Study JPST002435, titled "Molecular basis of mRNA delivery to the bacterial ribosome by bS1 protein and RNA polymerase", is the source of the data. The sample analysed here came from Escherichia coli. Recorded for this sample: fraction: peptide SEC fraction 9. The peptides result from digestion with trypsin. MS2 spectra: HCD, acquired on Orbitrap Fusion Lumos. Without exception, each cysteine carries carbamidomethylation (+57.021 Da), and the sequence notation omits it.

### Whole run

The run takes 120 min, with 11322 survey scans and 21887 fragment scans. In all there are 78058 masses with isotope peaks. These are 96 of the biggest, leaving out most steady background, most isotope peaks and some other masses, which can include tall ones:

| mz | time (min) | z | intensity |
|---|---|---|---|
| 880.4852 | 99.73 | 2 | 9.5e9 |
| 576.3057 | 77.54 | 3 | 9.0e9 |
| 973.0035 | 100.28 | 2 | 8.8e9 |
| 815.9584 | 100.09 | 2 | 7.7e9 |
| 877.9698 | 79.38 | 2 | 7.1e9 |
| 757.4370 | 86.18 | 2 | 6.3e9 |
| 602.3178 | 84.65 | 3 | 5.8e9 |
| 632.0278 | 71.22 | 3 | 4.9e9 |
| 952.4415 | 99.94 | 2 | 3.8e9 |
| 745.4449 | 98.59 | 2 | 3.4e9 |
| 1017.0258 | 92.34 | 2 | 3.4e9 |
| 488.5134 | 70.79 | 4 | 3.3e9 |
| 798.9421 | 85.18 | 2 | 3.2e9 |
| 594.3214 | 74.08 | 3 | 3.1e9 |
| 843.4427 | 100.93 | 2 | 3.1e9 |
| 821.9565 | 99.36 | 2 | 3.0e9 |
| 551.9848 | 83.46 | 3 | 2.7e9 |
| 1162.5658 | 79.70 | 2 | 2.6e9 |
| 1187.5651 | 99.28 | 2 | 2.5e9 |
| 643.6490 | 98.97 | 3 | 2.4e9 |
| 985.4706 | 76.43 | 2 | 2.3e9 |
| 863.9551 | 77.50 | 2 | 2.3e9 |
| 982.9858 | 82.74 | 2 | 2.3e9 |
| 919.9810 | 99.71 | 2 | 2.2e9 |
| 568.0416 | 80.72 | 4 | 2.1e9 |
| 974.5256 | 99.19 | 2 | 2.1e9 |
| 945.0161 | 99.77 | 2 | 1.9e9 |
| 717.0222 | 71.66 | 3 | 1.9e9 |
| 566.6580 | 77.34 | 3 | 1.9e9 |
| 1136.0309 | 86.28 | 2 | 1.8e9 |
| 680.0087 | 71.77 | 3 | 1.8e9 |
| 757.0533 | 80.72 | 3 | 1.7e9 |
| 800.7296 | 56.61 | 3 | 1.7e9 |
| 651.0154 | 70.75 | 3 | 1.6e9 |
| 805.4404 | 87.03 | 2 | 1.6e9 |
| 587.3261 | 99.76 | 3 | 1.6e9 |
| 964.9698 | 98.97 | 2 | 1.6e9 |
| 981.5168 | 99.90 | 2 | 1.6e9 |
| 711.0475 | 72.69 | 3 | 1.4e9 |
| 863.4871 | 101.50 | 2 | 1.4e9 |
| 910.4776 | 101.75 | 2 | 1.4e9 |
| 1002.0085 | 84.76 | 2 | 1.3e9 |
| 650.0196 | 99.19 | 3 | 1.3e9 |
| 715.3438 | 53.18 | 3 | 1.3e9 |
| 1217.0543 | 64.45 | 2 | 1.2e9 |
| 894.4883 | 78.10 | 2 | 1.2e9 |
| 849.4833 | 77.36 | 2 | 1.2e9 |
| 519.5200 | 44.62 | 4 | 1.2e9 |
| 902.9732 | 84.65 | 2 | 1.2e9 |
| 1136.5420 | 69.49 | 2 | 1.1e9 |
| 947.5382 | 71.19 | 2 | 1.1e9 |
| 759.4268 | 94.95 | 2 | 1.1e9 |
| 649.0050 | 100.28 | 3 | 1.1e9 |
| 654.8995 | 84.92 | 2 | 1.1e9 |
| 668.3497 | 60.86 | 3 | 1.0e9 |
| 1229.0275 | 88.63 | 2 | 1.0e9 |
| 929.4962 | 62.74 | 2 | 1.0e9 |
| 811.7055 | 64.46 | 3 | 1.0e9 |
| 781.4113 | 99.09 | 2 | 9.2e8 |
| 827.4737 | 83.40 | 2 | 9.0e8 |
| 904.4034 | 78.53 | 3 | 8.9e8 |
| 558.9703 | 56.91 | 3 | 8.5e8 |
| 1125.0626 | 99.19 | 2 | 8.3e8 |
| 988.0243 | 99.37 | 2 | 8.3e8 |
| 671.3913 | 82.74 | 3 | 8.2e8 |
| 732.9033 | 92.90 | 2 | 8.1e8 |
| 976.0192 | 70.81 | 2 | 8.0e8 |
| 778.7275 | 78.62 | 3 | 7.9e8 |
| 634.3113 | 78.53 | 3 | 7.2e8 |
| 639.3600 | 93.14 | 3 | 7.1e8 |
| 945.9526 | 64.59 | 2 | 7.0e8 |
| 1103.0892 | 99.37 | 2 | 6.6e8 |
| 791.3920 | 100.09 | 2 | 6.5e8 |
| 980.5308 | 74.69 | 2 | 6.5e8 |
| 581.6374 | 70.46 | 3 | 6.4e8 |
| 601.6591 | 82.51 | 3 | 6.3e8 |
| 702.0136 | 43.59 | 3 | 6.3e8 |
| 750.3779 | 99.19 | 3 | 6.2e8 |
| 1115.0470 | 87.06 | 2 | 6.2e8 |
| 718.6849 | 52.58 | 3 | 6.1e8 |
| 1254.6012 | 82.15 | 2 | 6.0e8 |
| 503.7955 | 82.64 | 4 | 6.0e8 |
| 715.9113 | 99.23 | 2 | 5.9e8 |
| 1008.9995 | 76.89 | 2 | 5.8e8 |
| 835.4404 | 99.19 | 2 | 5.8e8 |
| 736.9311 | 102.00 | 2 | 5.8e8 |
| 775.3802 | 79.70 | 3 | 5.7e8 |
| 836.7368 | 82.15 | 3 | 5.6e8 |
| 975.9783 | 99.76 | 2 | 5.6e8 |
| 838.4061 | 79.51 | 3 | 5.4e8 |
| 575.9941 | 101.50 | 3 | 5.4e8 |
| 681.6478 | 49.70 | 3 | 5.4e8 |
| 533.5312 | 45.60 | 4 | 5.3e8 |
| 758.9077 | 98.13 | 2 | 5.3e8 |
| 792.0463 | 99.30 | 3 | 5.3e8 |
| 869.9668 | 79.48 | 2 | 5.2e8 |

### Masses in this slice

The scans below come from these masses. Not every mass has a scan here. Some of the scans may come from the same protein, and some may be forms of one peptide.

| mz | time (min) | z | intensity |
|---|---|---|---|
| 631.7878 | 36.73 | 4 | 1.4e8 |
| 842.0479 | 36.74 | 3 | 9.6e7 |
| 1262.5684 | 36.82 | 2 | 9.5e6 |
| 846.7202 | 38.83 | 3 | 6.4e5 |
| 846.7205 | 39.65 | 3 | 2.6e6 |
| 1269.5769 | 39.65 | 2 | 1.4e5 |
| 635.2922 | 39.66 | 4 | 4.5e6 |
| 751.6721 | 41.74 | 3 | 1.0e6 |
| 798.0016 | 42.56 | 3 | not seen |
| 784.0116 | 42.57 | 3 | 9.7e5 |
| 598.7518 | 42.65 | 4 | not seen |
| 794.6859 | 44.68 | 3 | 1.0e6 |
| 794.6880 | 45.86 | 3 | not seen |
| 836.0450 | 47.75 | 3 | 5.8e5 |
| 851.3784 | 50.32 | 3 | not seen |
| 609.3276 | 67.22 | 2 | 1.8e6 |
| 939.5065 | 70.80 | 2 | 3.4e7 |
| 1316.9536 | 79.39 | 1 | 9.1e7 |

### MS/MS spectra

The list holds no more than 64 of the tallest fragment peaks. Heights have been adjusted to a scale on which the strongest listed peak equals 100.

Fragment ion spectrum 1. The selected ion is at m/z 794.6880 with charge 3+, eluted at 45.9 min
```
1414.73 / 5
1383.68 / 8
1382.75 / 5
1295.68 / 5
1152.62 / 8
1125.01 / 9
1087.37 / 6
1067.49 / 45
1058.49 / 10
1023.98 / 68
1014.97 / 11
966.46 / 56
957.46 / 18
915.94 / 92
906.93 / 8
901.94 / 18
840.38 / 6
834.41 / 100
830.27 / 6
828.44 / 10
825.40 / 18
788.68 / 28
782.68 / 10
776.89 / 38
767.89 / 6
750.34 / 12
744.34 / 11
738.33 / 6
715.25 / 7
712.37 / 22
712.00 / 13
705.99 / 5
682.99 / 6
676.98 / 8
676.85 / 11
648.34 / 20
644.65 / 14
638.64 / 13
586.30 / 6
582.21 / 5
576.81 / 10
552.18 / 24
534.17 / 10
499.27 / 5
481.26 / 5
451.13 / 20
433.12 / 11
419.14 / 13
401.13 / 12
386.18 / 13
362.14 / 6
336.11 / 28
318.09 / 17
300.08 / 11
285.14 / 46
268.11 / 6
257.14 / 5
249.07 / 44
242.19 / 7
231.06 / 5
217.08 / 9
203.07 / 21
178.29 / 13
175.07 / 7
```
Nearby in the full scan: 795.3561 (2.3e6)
Sequence: FHTLSGGKPQVE(me)GAEDYTDSDD
How sure: 90%
Ions assigned:
* 249.07 = y2
* 336.11 = y3
* 451.13 = y4
* 552.18 = y5
* 715.25 = y6
* 830.27 = y7
* 1087.37 = y10
* 285.14 = b2
* 386.18 = b3
* 499.27 = b4
* 586.30 = b5
* 828.44 = b8
* 1152.62 = b11
* 576.81 = b11^2
* 1295.68 = b12
* 648.34 = b12^2
* 676.85 = b13^2
* 712.37 = b14^2
* 776.89 = b15^2
* 834.41 = b16^2
* 915.94 = b17^2
* 966.46 = b18^2
* 1023.98 = b19^2
* 1067.49 = b20^2
* 1125.01 = b21^2
* 231.06 = y2-H2O
* 318.09 = y3-H2O
* 433.12 = y4-H2O
* 534.17 = y5-H2O
* 481.26 = b4-H2O
* 767.89 = b15-H2O^2
* 825.40 = b16-H2O^2
* 906.93 = b17-H2O^2
* 957.46 = b18-H2O^2
* 1014.97 = b19-H2O^2
* 1058.49 = b20-H2O^2
* 257.14 = a2
* 788.68 = prec-H2O^3
* 175.07 = int. DS-CO
* 203.07 = int. DS
* 217.08 = int. TD
* 419.14 = int. TDSD

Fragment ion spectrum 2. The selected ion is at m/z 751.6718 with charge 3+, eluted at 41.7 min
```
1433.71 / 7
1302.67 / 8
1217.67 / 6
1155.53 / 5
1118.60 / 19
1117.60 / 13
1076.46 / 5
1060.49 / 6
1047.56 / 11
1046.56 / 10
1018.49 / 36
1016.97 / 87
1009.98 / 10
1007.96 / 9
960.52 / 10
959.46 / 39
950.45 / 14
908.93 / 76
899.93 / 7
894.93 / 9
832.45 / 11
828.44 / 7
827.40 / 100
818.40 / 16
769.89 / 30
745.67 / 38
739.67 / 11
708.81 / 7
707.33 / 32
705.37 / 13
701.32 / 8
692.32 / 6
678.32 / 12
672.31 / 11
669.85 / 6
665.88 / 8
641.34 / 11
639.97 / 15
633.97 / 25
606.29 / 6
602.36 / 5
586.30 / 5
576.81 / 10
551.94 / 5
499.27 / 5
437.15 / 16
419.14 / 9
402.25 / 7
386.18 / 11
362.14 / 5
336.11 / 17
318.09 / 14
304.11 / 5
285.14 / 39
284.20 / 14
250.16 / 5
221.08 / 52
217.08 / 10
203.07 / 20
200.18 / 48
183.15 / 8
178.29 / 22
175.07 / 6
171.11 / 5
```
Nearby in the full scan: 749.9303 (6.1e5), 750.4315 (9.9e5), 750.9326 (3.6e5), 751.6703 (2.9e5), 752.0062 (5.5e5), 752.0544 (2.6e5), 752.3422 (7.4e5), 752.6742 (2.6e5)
Relative to scan 1, the neutral mass is about 129.05 Da lighter. The peaks in common include that scan's b2, b3, b4, b5, b8 and b11^2. Shifted by that mass, divided by the ion's charge: that scan's b16^2 to 769.89 (b15^2 here), b19^2 to 959.46 (b18^2 here), b21^2 to 1060.49 (b20^2 here).
Sequence: FHTLSGGKPQVEGAEDYTDSD
How sure: 99%
Ions assigned:
* 221.08 = y2
* 336.11 = y3
* 437.15 = y4
* 285.14 = b2
* 386.18 = b3
* 499.27 = b4
* 586.30 = b5
* 828.44 = b8
* 576.81 = b11^2
* 641.34 = b12^2
* 669.85 = b13^2
* 705.37 = b14^2
* 769.89 = b15^2
* 827.40 = b16^2
* 908.93 = b17^2
* 959.46 = b18^2
* 1016.97 = b19^2
* 1060.49 = b20^2
* 203.07 = y2-H2O
* 318.09 = y3-H2O
* 419.14 = y4-H2O
* 818.40 = b16-H2O^2
* 899.93 = b17-H2O^2
* 950.45 = b18-H2O^2
* 1007.96 = b19-H2O^2
* 745.67 = prec-H2O^3
* 217.08 = int. TD
* 304.11 = int. TDS

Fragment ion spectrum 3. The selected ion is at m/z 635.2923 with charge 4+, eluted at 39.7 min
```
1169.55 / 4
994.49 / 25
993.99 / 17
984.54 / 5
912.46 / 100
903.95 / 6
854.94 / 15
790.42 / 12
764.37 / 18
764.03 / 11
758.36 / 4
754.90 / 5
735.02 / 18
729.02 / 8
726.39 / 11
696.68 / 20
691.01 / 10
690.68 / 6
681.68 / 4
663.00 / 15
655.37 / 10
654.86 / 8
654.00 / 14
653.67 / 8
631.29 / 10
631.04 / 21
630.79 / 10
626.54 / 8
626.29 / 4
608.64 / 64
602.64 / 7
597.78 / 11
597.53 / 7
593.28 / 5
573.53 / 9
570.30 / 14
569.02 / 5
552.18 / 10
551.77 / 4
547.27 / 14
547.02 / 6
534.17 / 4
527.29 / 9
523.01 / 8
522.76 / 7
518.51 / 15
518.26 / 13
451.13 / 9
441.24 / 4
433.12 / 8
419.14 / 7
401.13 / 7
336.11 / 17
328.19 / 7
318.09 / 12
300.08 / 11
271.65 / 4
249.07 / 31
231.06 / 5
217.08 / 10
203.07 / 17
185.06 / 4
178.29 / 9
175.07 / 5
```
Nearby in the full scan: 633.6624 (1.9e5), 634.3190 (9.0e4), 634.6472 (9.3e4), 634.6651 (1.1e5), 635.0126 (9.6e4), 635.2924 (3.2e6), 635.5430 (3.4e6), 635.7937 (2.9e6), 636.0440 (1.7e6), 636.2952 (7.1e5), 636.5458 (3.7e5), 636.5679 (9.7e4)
Against scan 1, this peptide measures about 156.10 Da heavier. The peaks in common include that scan's y2, y3, y4 and y5. Shifted by that mass, divided by the ion's charge: that scan's b2 to 441.24 (b3 here), b4 to 655.37 (b5 here), b8 to 984.54 (b9 here), b11^2 to 654.86 (b12^2 here), b12^2 to 726.39 (b13^2 here).
Sequence: RFHTLSGGKPQVE(me)GAEDYTDSDD
How sure: 90%
Ions assigned:
* 249.07 = y2
* 336.11 = y3
* 451.13 = y4
* 552.18 = y5
* 441.24 = b3
* 271.65 = b4^2
* 655.37 = b5
* 328.19 = b5^2
* 984.54 = b9
* 654.86 = b12^2
* 726.39 = b13^2
* 754.90 = b14^2
* 790.42 = b15^2
* 527.29 = b15^3
* 854.94 = b16^2
* 570.30 = b16^3
* 912.46 = b17^2
* 608.64 = b17^3
* 993.99 = b18^2
* 663.00 = b18^3
* 696.68 = b19^3
* 735.02 = b20^3
* 764.03 = b21^3
* 231.06 = y2-H2O
* 318.09 = y3-H2O
* 433.12 = y4-H2O
* 534.17 = y5-H2O
* 903.95 = b17-NH3^2
* 630.79 = prec-H2O^4
* 631.04 = prec-NH3^4
* 175.07 = int. DS-CO
* 185.06 = int. DS-H2O
* 203.07 = int. DS
* 217.08 = int. TD
* 419.14 = int. TDSD
* 631.29 = prec-NH3^4 iso1
* 764.37 = b21^3 iso1
* 994.49 = b18^2 iso1

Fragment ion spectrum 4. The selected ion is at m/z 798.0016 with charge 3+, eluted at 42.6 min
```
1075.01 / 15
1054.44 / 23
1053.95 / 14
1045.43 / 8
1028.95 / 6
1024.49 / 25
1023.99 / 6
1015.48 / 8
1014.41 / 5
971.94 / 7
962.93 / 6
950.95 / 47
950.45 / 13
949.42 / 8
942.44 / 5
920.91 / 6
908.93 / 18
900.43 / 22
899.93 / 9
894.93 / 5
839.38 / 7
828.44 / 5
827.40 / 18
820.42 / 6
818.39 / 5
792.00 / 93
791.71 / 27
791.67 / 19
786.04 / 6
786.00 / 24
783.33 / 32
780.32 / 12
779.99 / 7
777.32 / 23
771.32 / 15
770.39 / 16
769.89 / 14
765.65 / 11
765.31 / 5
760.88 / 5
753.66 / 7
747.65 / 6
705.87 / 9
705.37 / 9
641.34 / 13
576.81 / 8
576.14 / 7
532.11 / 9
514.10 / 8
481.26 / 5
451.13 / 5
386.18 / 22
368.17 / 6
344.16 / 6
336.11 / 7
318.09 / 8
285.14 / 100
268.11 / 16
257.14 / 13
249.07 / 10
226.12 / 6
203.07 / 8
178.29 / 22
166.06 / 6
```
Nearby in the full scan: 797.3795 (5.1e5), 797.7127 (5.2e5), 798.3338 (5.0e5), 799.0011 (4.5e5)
Compared with scan 1, this peptide measures about 9.94 Da heavier. Recurring here: scan 1's b2, b3, b8, b11^2, y2 and y3. Moved by the same mass, divided by the ion's charge: scan 1's b19^2 to 1028.95.
Sequence: FHTLSGGKPQVEGAEDYTDSDD with an aluminium ion in place of three protons (+23.958 Da); the site is not settled
How sure: 90%
Ions assigned:
* 249.07 = y2
* 336.11 = y3
* 576.14 = y5
* 1054.44 = y20^2
* 285.14 = b2
* 386.18 = b3
* 828.44 = b8
* 576.81 = b11^2
* 641.34 = b12^2
* 705.37 = b14^2
* 769.89 = b15^2
* 827.40 = b16^2
* 908.93 = b17^2
* 1028.95 = b19^2
* 318.09 = y3-H2O
* 1045.43 = y20-H2O^2
* 368.17 = b3-H2O
* 481.26 = b4-H2O
* 760.88 = b15-H2O^2
* 818.39 = b16-H2O^2
* 899.93 = b17-H2O^2
* 950.45 = b18-H2O^2
* 257.14 = a2
* 792.00 = prec-H2O^3
* 203.07 = int. SD
* 226.12 = int. PQ
* 705.87 = b14^2 iso1
* 770.39 = b15^2 iso1

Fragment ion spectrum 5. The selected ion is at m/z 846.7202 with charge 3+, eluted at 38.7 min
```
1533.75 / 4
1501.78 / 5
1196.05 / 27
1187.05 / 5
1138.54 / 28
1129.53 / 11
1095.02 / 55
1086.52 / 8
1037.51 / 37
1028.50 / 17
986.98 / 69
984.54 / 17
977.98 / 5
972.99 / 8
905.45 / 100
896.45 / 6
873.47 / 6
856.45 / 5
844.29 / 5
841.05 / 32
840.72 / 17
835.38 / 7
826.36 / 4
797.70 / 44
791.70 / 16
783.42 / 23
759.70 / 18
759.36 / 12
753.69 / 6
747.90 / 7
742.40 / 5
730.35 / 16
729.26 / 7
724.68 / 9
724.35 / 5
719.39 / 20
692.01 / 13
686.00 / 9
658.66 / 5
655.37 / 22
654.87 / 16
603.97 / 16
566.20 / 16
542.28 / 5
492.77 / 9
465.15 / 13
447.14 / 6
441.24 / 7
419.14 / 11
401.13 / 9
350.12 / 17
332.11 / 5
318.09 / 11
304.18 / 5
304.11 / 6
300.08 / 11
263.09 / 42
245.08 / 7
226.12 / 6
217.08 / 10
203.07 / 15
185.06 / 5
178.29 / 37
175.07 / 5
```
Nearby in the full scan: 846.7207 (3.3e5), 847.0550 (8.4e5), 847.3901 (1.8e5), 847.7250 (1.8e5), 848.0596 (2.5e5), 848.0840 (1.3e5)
Sequence: no reliable match

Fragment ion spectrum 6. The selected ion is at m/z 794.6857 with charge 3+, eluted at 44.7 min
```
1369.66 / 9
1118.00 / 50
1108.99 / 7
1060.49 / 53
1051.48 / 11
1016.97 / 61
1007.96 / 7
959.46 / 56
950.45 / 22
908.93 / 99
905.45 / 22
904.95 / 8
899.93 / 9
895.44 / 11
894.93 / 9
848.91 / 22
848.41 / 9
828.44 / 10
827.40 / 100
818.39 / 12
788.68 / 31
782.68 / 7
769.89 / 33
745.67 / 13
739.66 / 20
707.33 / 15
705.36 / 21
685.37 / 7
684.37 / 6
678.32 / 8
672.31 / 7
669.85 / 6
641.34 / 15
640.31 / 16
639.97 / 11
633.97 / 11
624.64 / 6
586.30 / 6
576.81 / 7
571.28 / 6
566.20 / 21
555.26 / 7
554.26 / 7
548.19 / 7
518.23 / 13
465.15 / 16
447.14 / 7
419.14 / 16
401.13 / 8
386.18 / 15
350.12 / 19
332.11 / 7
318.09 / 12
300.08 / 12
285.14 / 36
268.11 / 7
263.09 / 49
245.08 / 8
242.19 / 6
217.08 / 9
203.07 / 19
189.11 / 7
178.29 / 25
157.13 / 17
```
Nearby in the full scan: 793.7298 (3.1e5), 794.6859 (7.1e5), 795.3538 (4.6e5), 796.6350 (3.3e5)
Sequence: none found

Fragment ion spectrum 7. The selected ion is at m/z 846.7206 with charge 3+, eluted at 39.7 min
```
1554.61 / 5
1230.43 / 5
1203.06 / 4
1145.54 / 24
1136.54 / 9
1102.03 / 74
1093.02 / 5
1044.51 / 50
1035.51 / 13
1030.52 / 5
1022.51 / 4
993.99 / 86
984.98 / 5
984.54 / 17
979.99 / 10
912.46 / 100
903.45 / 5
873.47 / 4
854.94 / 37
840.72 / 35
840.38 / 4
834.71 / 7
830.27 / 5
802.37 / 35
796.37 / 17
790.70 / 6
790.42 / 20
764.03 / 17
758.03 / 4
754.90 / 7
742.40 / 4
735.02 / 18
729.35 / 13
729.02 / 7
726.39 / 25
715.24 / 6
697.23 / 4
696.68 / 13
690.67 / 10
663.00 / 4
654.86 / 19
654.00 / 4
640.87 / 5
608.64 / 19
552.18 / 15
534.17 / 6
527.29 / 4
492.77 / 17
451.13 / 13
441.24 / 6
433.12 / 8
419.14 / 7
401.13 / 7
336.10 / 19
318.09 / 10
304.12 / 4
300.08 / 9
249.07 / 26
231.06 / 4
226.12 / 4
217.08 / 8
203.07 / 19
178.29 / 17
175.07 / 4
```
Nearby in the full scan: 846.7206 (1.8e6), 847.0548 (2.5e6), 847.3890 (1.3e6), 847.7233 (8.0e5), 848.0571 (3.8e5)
The same neutral mass as scan 3, in a different charge state and at about the same time. Recurring here: scan 3's b15^2, b16^2, b17^2, b18^2, y2, y3, y4 and y5.
Sequence: RFHTLSGGKPQVE(me)GAEDYTDSDD
How sure: 90%
Ions assigned:
* 249.07 = y2
* 336.10 = y3
* 451.13 = y4
* 552.18 = y5
* 715.24 = y6
* 830.27 = y7
* 1230.43 = y11
* 1554.61 = y14
* 441.24 = b3
* 742.40 = b6
* 984.54 = b9
* 492.77 = b9^2
* 654.86 = b12^2
* 726.39 = b13^2
* 754.90 = b14^2
* 790.42 = b15^2
* 854.94 = b16^2
* 912.46 = b17^2
* 993.99 = b18^2
* 1044.51 = b19^2
* 1102.03 = b20^2
* 1145.54 = b21^2
* 1203.06 = b22^2
* 231.06 = y2-H2O
* 318.09 = y3-H2O
* 433.12 = y4-H2O
* 534.17 = y5-H2O
* 697.23 = y6-H2O
* 903.45 = b17-H2O^2
* 984.98 = b18-H2O^2
* 1035.51 = b19-H2O^2
* 1093.02 = b20-H2O^2
* 1136.54 = b21-H2O^2
* 840.72 = prec-H2O^3
* 175.07 = int. DS-CO
* 203.07 = int. DS
* 217.08 = int. TD
* 226.12 = int. PQ
* 304.12 = int. TDS
* 419.14 = int. TDSD

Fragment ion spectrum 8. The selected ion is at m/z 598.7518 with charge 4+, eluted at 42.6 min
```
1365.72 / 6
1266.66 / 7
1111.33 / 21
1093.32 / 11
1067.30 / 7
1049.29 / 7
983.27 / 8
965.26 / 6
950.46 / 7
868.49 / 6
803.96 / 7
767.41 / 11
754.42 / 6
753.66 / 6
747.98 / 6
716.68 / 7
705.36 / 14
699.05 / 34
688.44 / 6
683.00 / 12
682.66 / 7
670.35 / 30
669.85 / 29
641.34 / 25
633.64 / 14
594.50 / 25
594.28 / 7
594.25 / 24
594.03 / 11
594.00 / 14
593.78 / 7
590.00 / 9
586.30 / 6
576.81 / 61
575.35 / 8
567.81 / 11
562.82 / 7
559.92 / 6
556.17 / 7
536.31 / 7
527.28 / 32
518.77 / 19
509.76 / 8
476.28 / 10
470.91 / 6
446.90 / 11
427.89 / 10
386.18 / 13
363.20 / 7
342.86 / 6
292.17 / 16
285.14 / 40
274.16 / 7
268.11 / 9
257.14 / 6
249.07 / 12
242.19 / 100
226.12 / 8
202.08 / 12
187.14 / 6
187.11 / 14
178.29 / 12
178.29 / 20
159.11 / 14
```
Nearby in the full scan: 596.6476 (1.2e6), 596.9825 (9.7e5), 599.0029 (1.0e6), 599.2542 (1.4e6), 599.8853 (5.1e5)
Sequence: FHTLSGGKPQVEGAEDYTDSDD + an aluminium ion in place of three protons (+23.958 Da) (site open)
How sure: 40%
Could also be: other, probability 60%
Ions assigned:
* 249.07 = y2
* 983.27 = y8
* 1111.33 = y10
* 285.14 = b2
* 386.18 = b3
* 586.30 = b5
* 527.28 = b10^2
* 576.81 = b11^2
* 641.34 = b12^2
* 427.89 = b12^3
* 669.85 = b13^2
* 446.90 = b13^3
* 705.36 = b14^2
* 753.66 = b21^3
* 965.26 = y8-H2O
* 1093.32 = y10-H2O
* 518.77 = b10-NH3^2
* 567.81 = b11-H2O^2
* 950.46 = b18-H2O^2
* 257.14 = a2
* 594.25 = prec-H2O^4
* 594.50 = prec-NH3^4
* 202.08 = int. SGG
* 226.12 = int. PQ
* 670.35 = b13^2 iso1

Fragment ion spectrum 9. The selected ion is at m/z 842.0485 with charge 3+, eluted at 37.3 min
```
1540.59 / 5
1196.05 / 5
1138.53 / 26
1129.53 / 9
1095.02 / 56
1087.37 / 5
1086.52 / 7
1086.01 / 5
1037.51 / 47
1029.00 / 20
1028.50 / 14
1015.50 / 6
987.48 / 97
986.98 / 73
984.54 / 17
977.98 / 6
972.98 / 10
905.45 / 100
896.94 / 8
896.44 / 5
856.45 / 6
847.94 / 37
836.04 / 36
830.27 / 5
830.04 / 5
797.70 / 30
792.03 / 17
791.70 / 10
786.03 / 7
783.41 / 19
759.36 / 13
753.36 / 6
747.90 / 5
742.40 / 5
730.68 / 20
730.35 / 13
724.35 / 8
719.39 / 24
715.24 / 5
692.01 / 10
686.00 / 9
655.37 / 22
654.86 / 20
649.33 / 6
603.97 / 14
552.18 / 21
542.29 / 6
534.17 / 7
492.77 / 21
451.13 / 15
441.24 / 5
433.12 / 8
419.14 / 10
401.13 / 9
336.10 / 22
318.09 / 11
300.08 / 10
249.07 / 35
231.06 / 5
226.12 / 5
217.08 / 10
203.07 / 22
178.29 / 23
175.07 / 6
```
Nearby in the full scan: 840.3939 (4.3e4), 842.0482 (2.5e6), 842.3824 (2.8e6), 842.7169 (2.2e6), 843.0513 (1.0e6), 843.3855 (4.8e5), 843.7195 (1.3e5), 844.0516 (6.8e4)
Compared with scan 7, the neutral mass is about 14.02 Da lighter. Shared peaks include that scan's b9^2, b12^2, y2, y3, y4, y5, y6 and y7. Moved by the same mass, divided by the ion's charge: that scan's b13^2 to 719.39, b14^2 to 747.90, b15^2 to 783.41, b16^2 to 847.94, b17^2 to 905.45.
Sequence: RFHTLSGGKPQVEGAEDYTDSDD
How sure: 99%
Ions assigned:
* 249.07 = y2
* 336.10 = y3
* 451.13 = y4
* 552.18 = y5
* 715.24 = y6
* 830.27 = y7
* 1087.37 = y10
* 1540.59 = y14
* 441.24 = b3
* 542.29 = b4
* 655.37 = b5
* 742.40 = b6
* 856.45 = b8
* 984.54 = b9
* 492.77 = b9^2
* 654.86 = b12^2
* 719.39 = b13^2
* 747.90 = b14^2
* 783.41 = b15^2
* 847.94 = b16^2
* 905.45 = b17^2
* 986.98 = b18^2
* 1037.51 = b19^2
* 1095.02 = b20^2
* 1138.53 = b21^2
* 1196.05 = b22^2
* 231.06 = y2-H2O
* 318.09 = y3-H2O
* 433.12 = y4-H2O
* 534.17 = y5-H2O
* 896.44 = b17-H2O^2
* 896.94 = b17-NH3^2
* 977.98 = b18-H2O^2
* 1028.50 = b19-H2O^2
* 1029.00 = b19-NH3^2
* 1086.01 = b20-H2O^2
* 1086.52 = b20-NH3^2
* 1129.53 = b21-H2O^2
* 836.04 = prec-H2O^3
* 175.07 = int. DS-CO
* 203.07 = int. DS
* 217.08 = int. TD
* 226.12 = int. PQ
* 419.14 = int. TDSD
* 987.48 = b18^2 iso1

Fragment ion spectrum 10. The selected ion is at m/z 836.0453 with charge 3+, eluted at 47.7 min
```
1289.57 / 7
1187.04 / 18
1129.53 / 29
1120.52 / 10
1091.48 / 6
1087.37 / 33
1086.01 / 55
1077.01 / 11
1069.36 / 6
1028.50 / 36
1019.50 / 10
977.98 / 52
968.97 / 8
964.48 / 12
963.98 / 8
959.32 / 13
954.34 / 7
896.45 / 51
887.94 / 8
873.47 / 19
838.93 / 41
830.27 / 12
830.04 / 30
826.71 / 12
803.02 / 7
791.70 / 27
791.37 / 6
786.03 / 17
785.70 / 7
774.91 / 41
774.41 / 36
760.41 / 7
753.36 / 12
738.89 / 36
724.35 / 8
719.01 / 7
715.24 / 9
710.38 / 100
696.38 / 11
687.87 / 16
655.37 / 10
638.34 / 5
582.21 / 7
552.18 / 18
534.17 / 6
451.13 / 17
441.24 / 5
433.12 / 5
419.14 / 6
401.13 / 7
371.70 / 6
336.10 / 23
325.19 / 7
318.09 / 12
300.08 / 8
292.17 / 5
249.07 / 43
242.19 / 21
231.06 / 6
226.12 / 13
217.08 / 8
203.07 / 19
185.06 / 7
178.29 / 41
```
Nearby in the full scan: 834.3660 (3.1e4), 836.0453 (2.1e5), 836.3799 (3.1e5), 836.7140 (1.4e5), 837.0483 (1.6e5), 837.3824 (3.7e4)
Sequence: no confident match

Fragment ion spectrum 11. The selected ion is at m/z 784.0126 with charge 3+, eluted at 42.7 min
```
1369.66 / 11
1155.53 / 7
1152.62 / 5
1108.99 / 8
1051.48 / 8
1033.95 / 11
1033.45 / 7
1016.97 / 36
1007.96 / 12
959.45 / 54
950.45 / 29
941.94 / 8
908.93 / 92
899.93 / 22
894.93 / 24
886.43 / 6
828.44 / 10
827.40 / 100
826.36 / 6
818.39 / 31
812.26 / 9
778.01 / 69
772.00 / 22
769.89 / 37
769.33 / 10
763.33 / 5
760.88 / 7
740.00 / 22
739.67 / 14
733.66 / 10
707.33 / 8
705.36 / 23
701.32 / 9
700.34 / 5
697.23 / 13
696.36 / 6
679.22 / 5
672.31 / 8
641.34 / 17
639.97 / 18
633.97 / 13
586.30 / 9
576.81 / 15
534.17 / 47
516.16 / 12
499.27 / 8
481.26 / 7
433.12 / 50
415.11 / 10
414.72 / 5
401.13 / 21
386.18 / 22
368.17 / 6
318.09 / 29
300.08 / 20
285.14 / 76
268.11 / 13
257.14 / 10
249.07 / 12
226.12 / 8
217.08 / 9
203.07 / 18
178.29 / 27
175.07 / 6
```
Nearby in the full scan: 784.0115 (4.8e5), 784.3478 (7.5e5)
Against scan 1, this peptide measures about 32.03 Da lighter. Shared peaks include that scan's b2, b3, b4, b5, b8, b11, b11^2 and y2. Shifted by that mass, divided by the ion's charge: that scan's b20^2 to 1051.48, b21^2 to 1108.99.
Sequence: FHTLSGGKPQVEGAEDYTDS(-h2o)DD
How sure: 75%
Could also be: FHTLSGGKPQVEGAEDYTD(-h2o)SDD, probability 5%; other, probability 20%
The fragments leave the site open.
Ions assigned, assuming the first:
* 249.07 = y2
* 318.09 = y3
* 433.12 = y4
* 534.17 = y5
* 697.23 = y6
* 812.26 = y7
* 1033.45 = y20^2
* 285.14 = b2
* 386.18 = b3
* 499.27 = b4
* 586.30 = b5
* 700.34 = b7
* 828.44 = b8
* 414.72 = b8^2
* 1152.62 = b11
* 576.81 = b11^2
* 641.34 = b12^2
* 705.36 = b14^2
* 769.89 = b15^2
* 827.40 = b16^2
* 908.93 = b17^2
* 959.45 = b18^2
* 1016.97 = b19^2
* 1051.48 = b20^2
* 1108.99 = b21^2
* 300.08 = y3-H2O
* 415.11 = y4-H2O
* 516.16 = y5-H2O
* 679.22 = y6-H2O
* 368.17 = b3-H2O
* 481.26 = b4-H2O
* 696.36 = b14-H2O^2
* 760.88 = b15-H2O^2
* 818.39 = b16-H2O^2
* 899.93 = b17-H2O^2
* 950.45 = b18-H2O^2
* 1007.96 = b19-H2O^2
* 257.14 = a2
* 778.01 = prec-H2O^3
* 217.08 = int. TD
* 226.12 = int. PQ
* 401.13 = int. TDS(-h2o)D
* 1033.95 = y20^2 iso1

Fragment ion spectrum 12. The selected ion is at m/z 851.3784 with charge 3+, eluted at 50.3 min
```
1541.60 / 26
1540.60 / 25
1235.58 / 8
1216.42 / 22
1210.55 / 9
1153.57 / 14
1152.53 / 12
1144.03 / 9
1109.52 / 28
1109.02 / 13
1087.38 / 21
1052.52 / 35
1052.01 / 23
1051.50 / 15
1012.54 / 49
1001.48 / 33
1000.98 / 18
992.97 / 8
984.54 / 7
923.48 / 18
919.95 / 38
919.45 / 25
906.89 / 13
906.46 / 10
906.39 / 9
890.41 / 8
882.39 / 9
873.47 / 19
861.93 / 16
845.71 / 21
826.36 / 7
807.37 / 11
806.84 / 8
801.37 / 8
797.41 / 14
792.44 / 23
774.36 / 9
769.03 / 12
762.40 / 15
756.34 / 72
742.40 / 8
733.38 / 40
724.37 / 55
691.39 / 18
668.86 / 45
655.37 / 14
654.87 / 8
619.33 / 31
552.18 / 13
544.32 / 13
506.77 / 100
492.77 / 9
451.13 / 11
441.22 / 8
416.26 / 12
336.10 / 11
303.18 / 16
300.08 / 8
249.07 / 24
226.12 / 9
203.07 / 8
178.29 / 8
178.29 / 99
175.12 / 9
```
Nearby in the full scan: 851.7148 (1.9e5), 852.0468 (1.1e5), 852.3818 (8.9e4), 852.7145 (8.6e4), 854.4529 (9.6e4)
Compared with scan 9, this peptide measures about 27.99 Da heavier. Recurring here: that scan's b5, b6, y2, y3, y4, y5, y10 and y14. Shifted by that mass, divided by the ion's charge: scan 9's b9 to 1012.54, b9^2 to 506.77, b12^2 to 668.86, b13^2 to 733.38, b15^2 to 797.41.
Sequence: RFHTLSGGK(fo)PQVEGAEDYTDSDD
How sure: 90%
Ions assigned:
* 249.07 = y2
* 336.10 = y3
* 451.13 = y4
* 552.18 = y5
* 1087.38 = y10
* 1216.42 = y11
* 1540.60 = y14
* 655.37 = b5
* 742.40 = b6
* 1012.54 = b9
* 506.77 = b9^2
* 619.33 = b11^2
* 668.86 = b12^2
* 733.38 = b13^2
* 797.41 = b15^2
* 861.93 = b16^2
* 919.45 = b17^2
* 1000.98 = b18^2
* 1051.50 = b19^2
* 1109.02 = b20^2
* 1152.53 = b21^2
* 724.37 = b13-H2O^2
* 1144.03 = b21-NH3^2
* 984.54 = a9
* 203.07 = int. DS
* 226.12 = int. PQ
* 919.95 = b17^2 iso1
* 1001.48 = b18^2 iso1
* 1052.01 = b19^2 iso1
* 1109.52 = b20^2 iso1
* 1541.60 = y14 iso1

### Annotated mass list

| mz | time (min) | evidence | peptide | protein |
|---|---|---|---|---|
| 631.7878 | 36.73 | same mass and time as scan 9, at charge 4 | RFHTLSGGKPQVEGAEDYTDSDD | maoP |
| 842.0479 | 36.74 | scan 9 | RFHTLSGGKPQVEGAEDYTDSDD | maoP |
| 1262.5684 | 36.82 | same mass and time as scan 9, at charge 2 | RFHTLSGGKPQVEGAEDYTDSDD | maoP |
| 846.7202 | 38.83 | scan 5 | unassigned | - |
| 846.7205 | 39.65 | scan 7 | RFHTLSGGKPQVE(me)GAEDYTDSDD | maoP |
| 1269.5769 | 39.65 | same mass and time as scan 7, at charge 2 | RFHTLSGGKPQVE(me)GAEDYTDSDD | maoP |
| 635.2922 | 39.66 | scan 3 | RFHTLSGGKPQVE(me)GAEDYTDSDD | maoP |
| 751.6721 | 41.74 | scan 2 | FHTLSGGKPQVEGAEDYTDSD | maoP |
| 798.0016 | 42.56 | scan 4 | FHTLSGGKPQVEGAEDYTDSDD and an aluminium ion in place of three protons (+23.958 Da), position not fixed by the fragments | maoP |
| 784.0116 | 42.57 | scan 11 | FHTLSGGKPQVEGAEDYTDS(-h2o)DD (site uncertain) | maoP |
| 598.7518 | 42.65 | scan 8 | FHTLSGGKPQVEGAEDYTDSDD with an aluminium ion in place of three protons (+23.958 Da); the site is not settled (only a guess) | maoP, if the peptide is right |
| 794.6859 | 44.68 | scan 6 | unassigned | - |
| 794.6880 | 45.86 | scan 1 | FHTLSGGKPQVE(me)GAEDYTDSDD | maoP |
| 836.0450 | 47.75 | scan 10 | unassigned | - |
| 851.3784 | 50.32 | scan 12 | RFHTLSGGK(fo)PQVEGAEDYTDSDD | maoP |
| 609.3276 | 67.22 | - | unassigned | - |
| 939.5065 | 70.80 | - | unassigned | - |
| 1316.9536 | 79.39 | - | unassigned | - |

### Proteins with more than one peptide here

- Scans 1, 2, 3, 4, 7, 9, 11 and 12: 3 peptides of Macrodomain Ori protein (maoP, P0ADN4). These scans cover residues 90-112 of its 112 residues. Scan 8 may belong here too.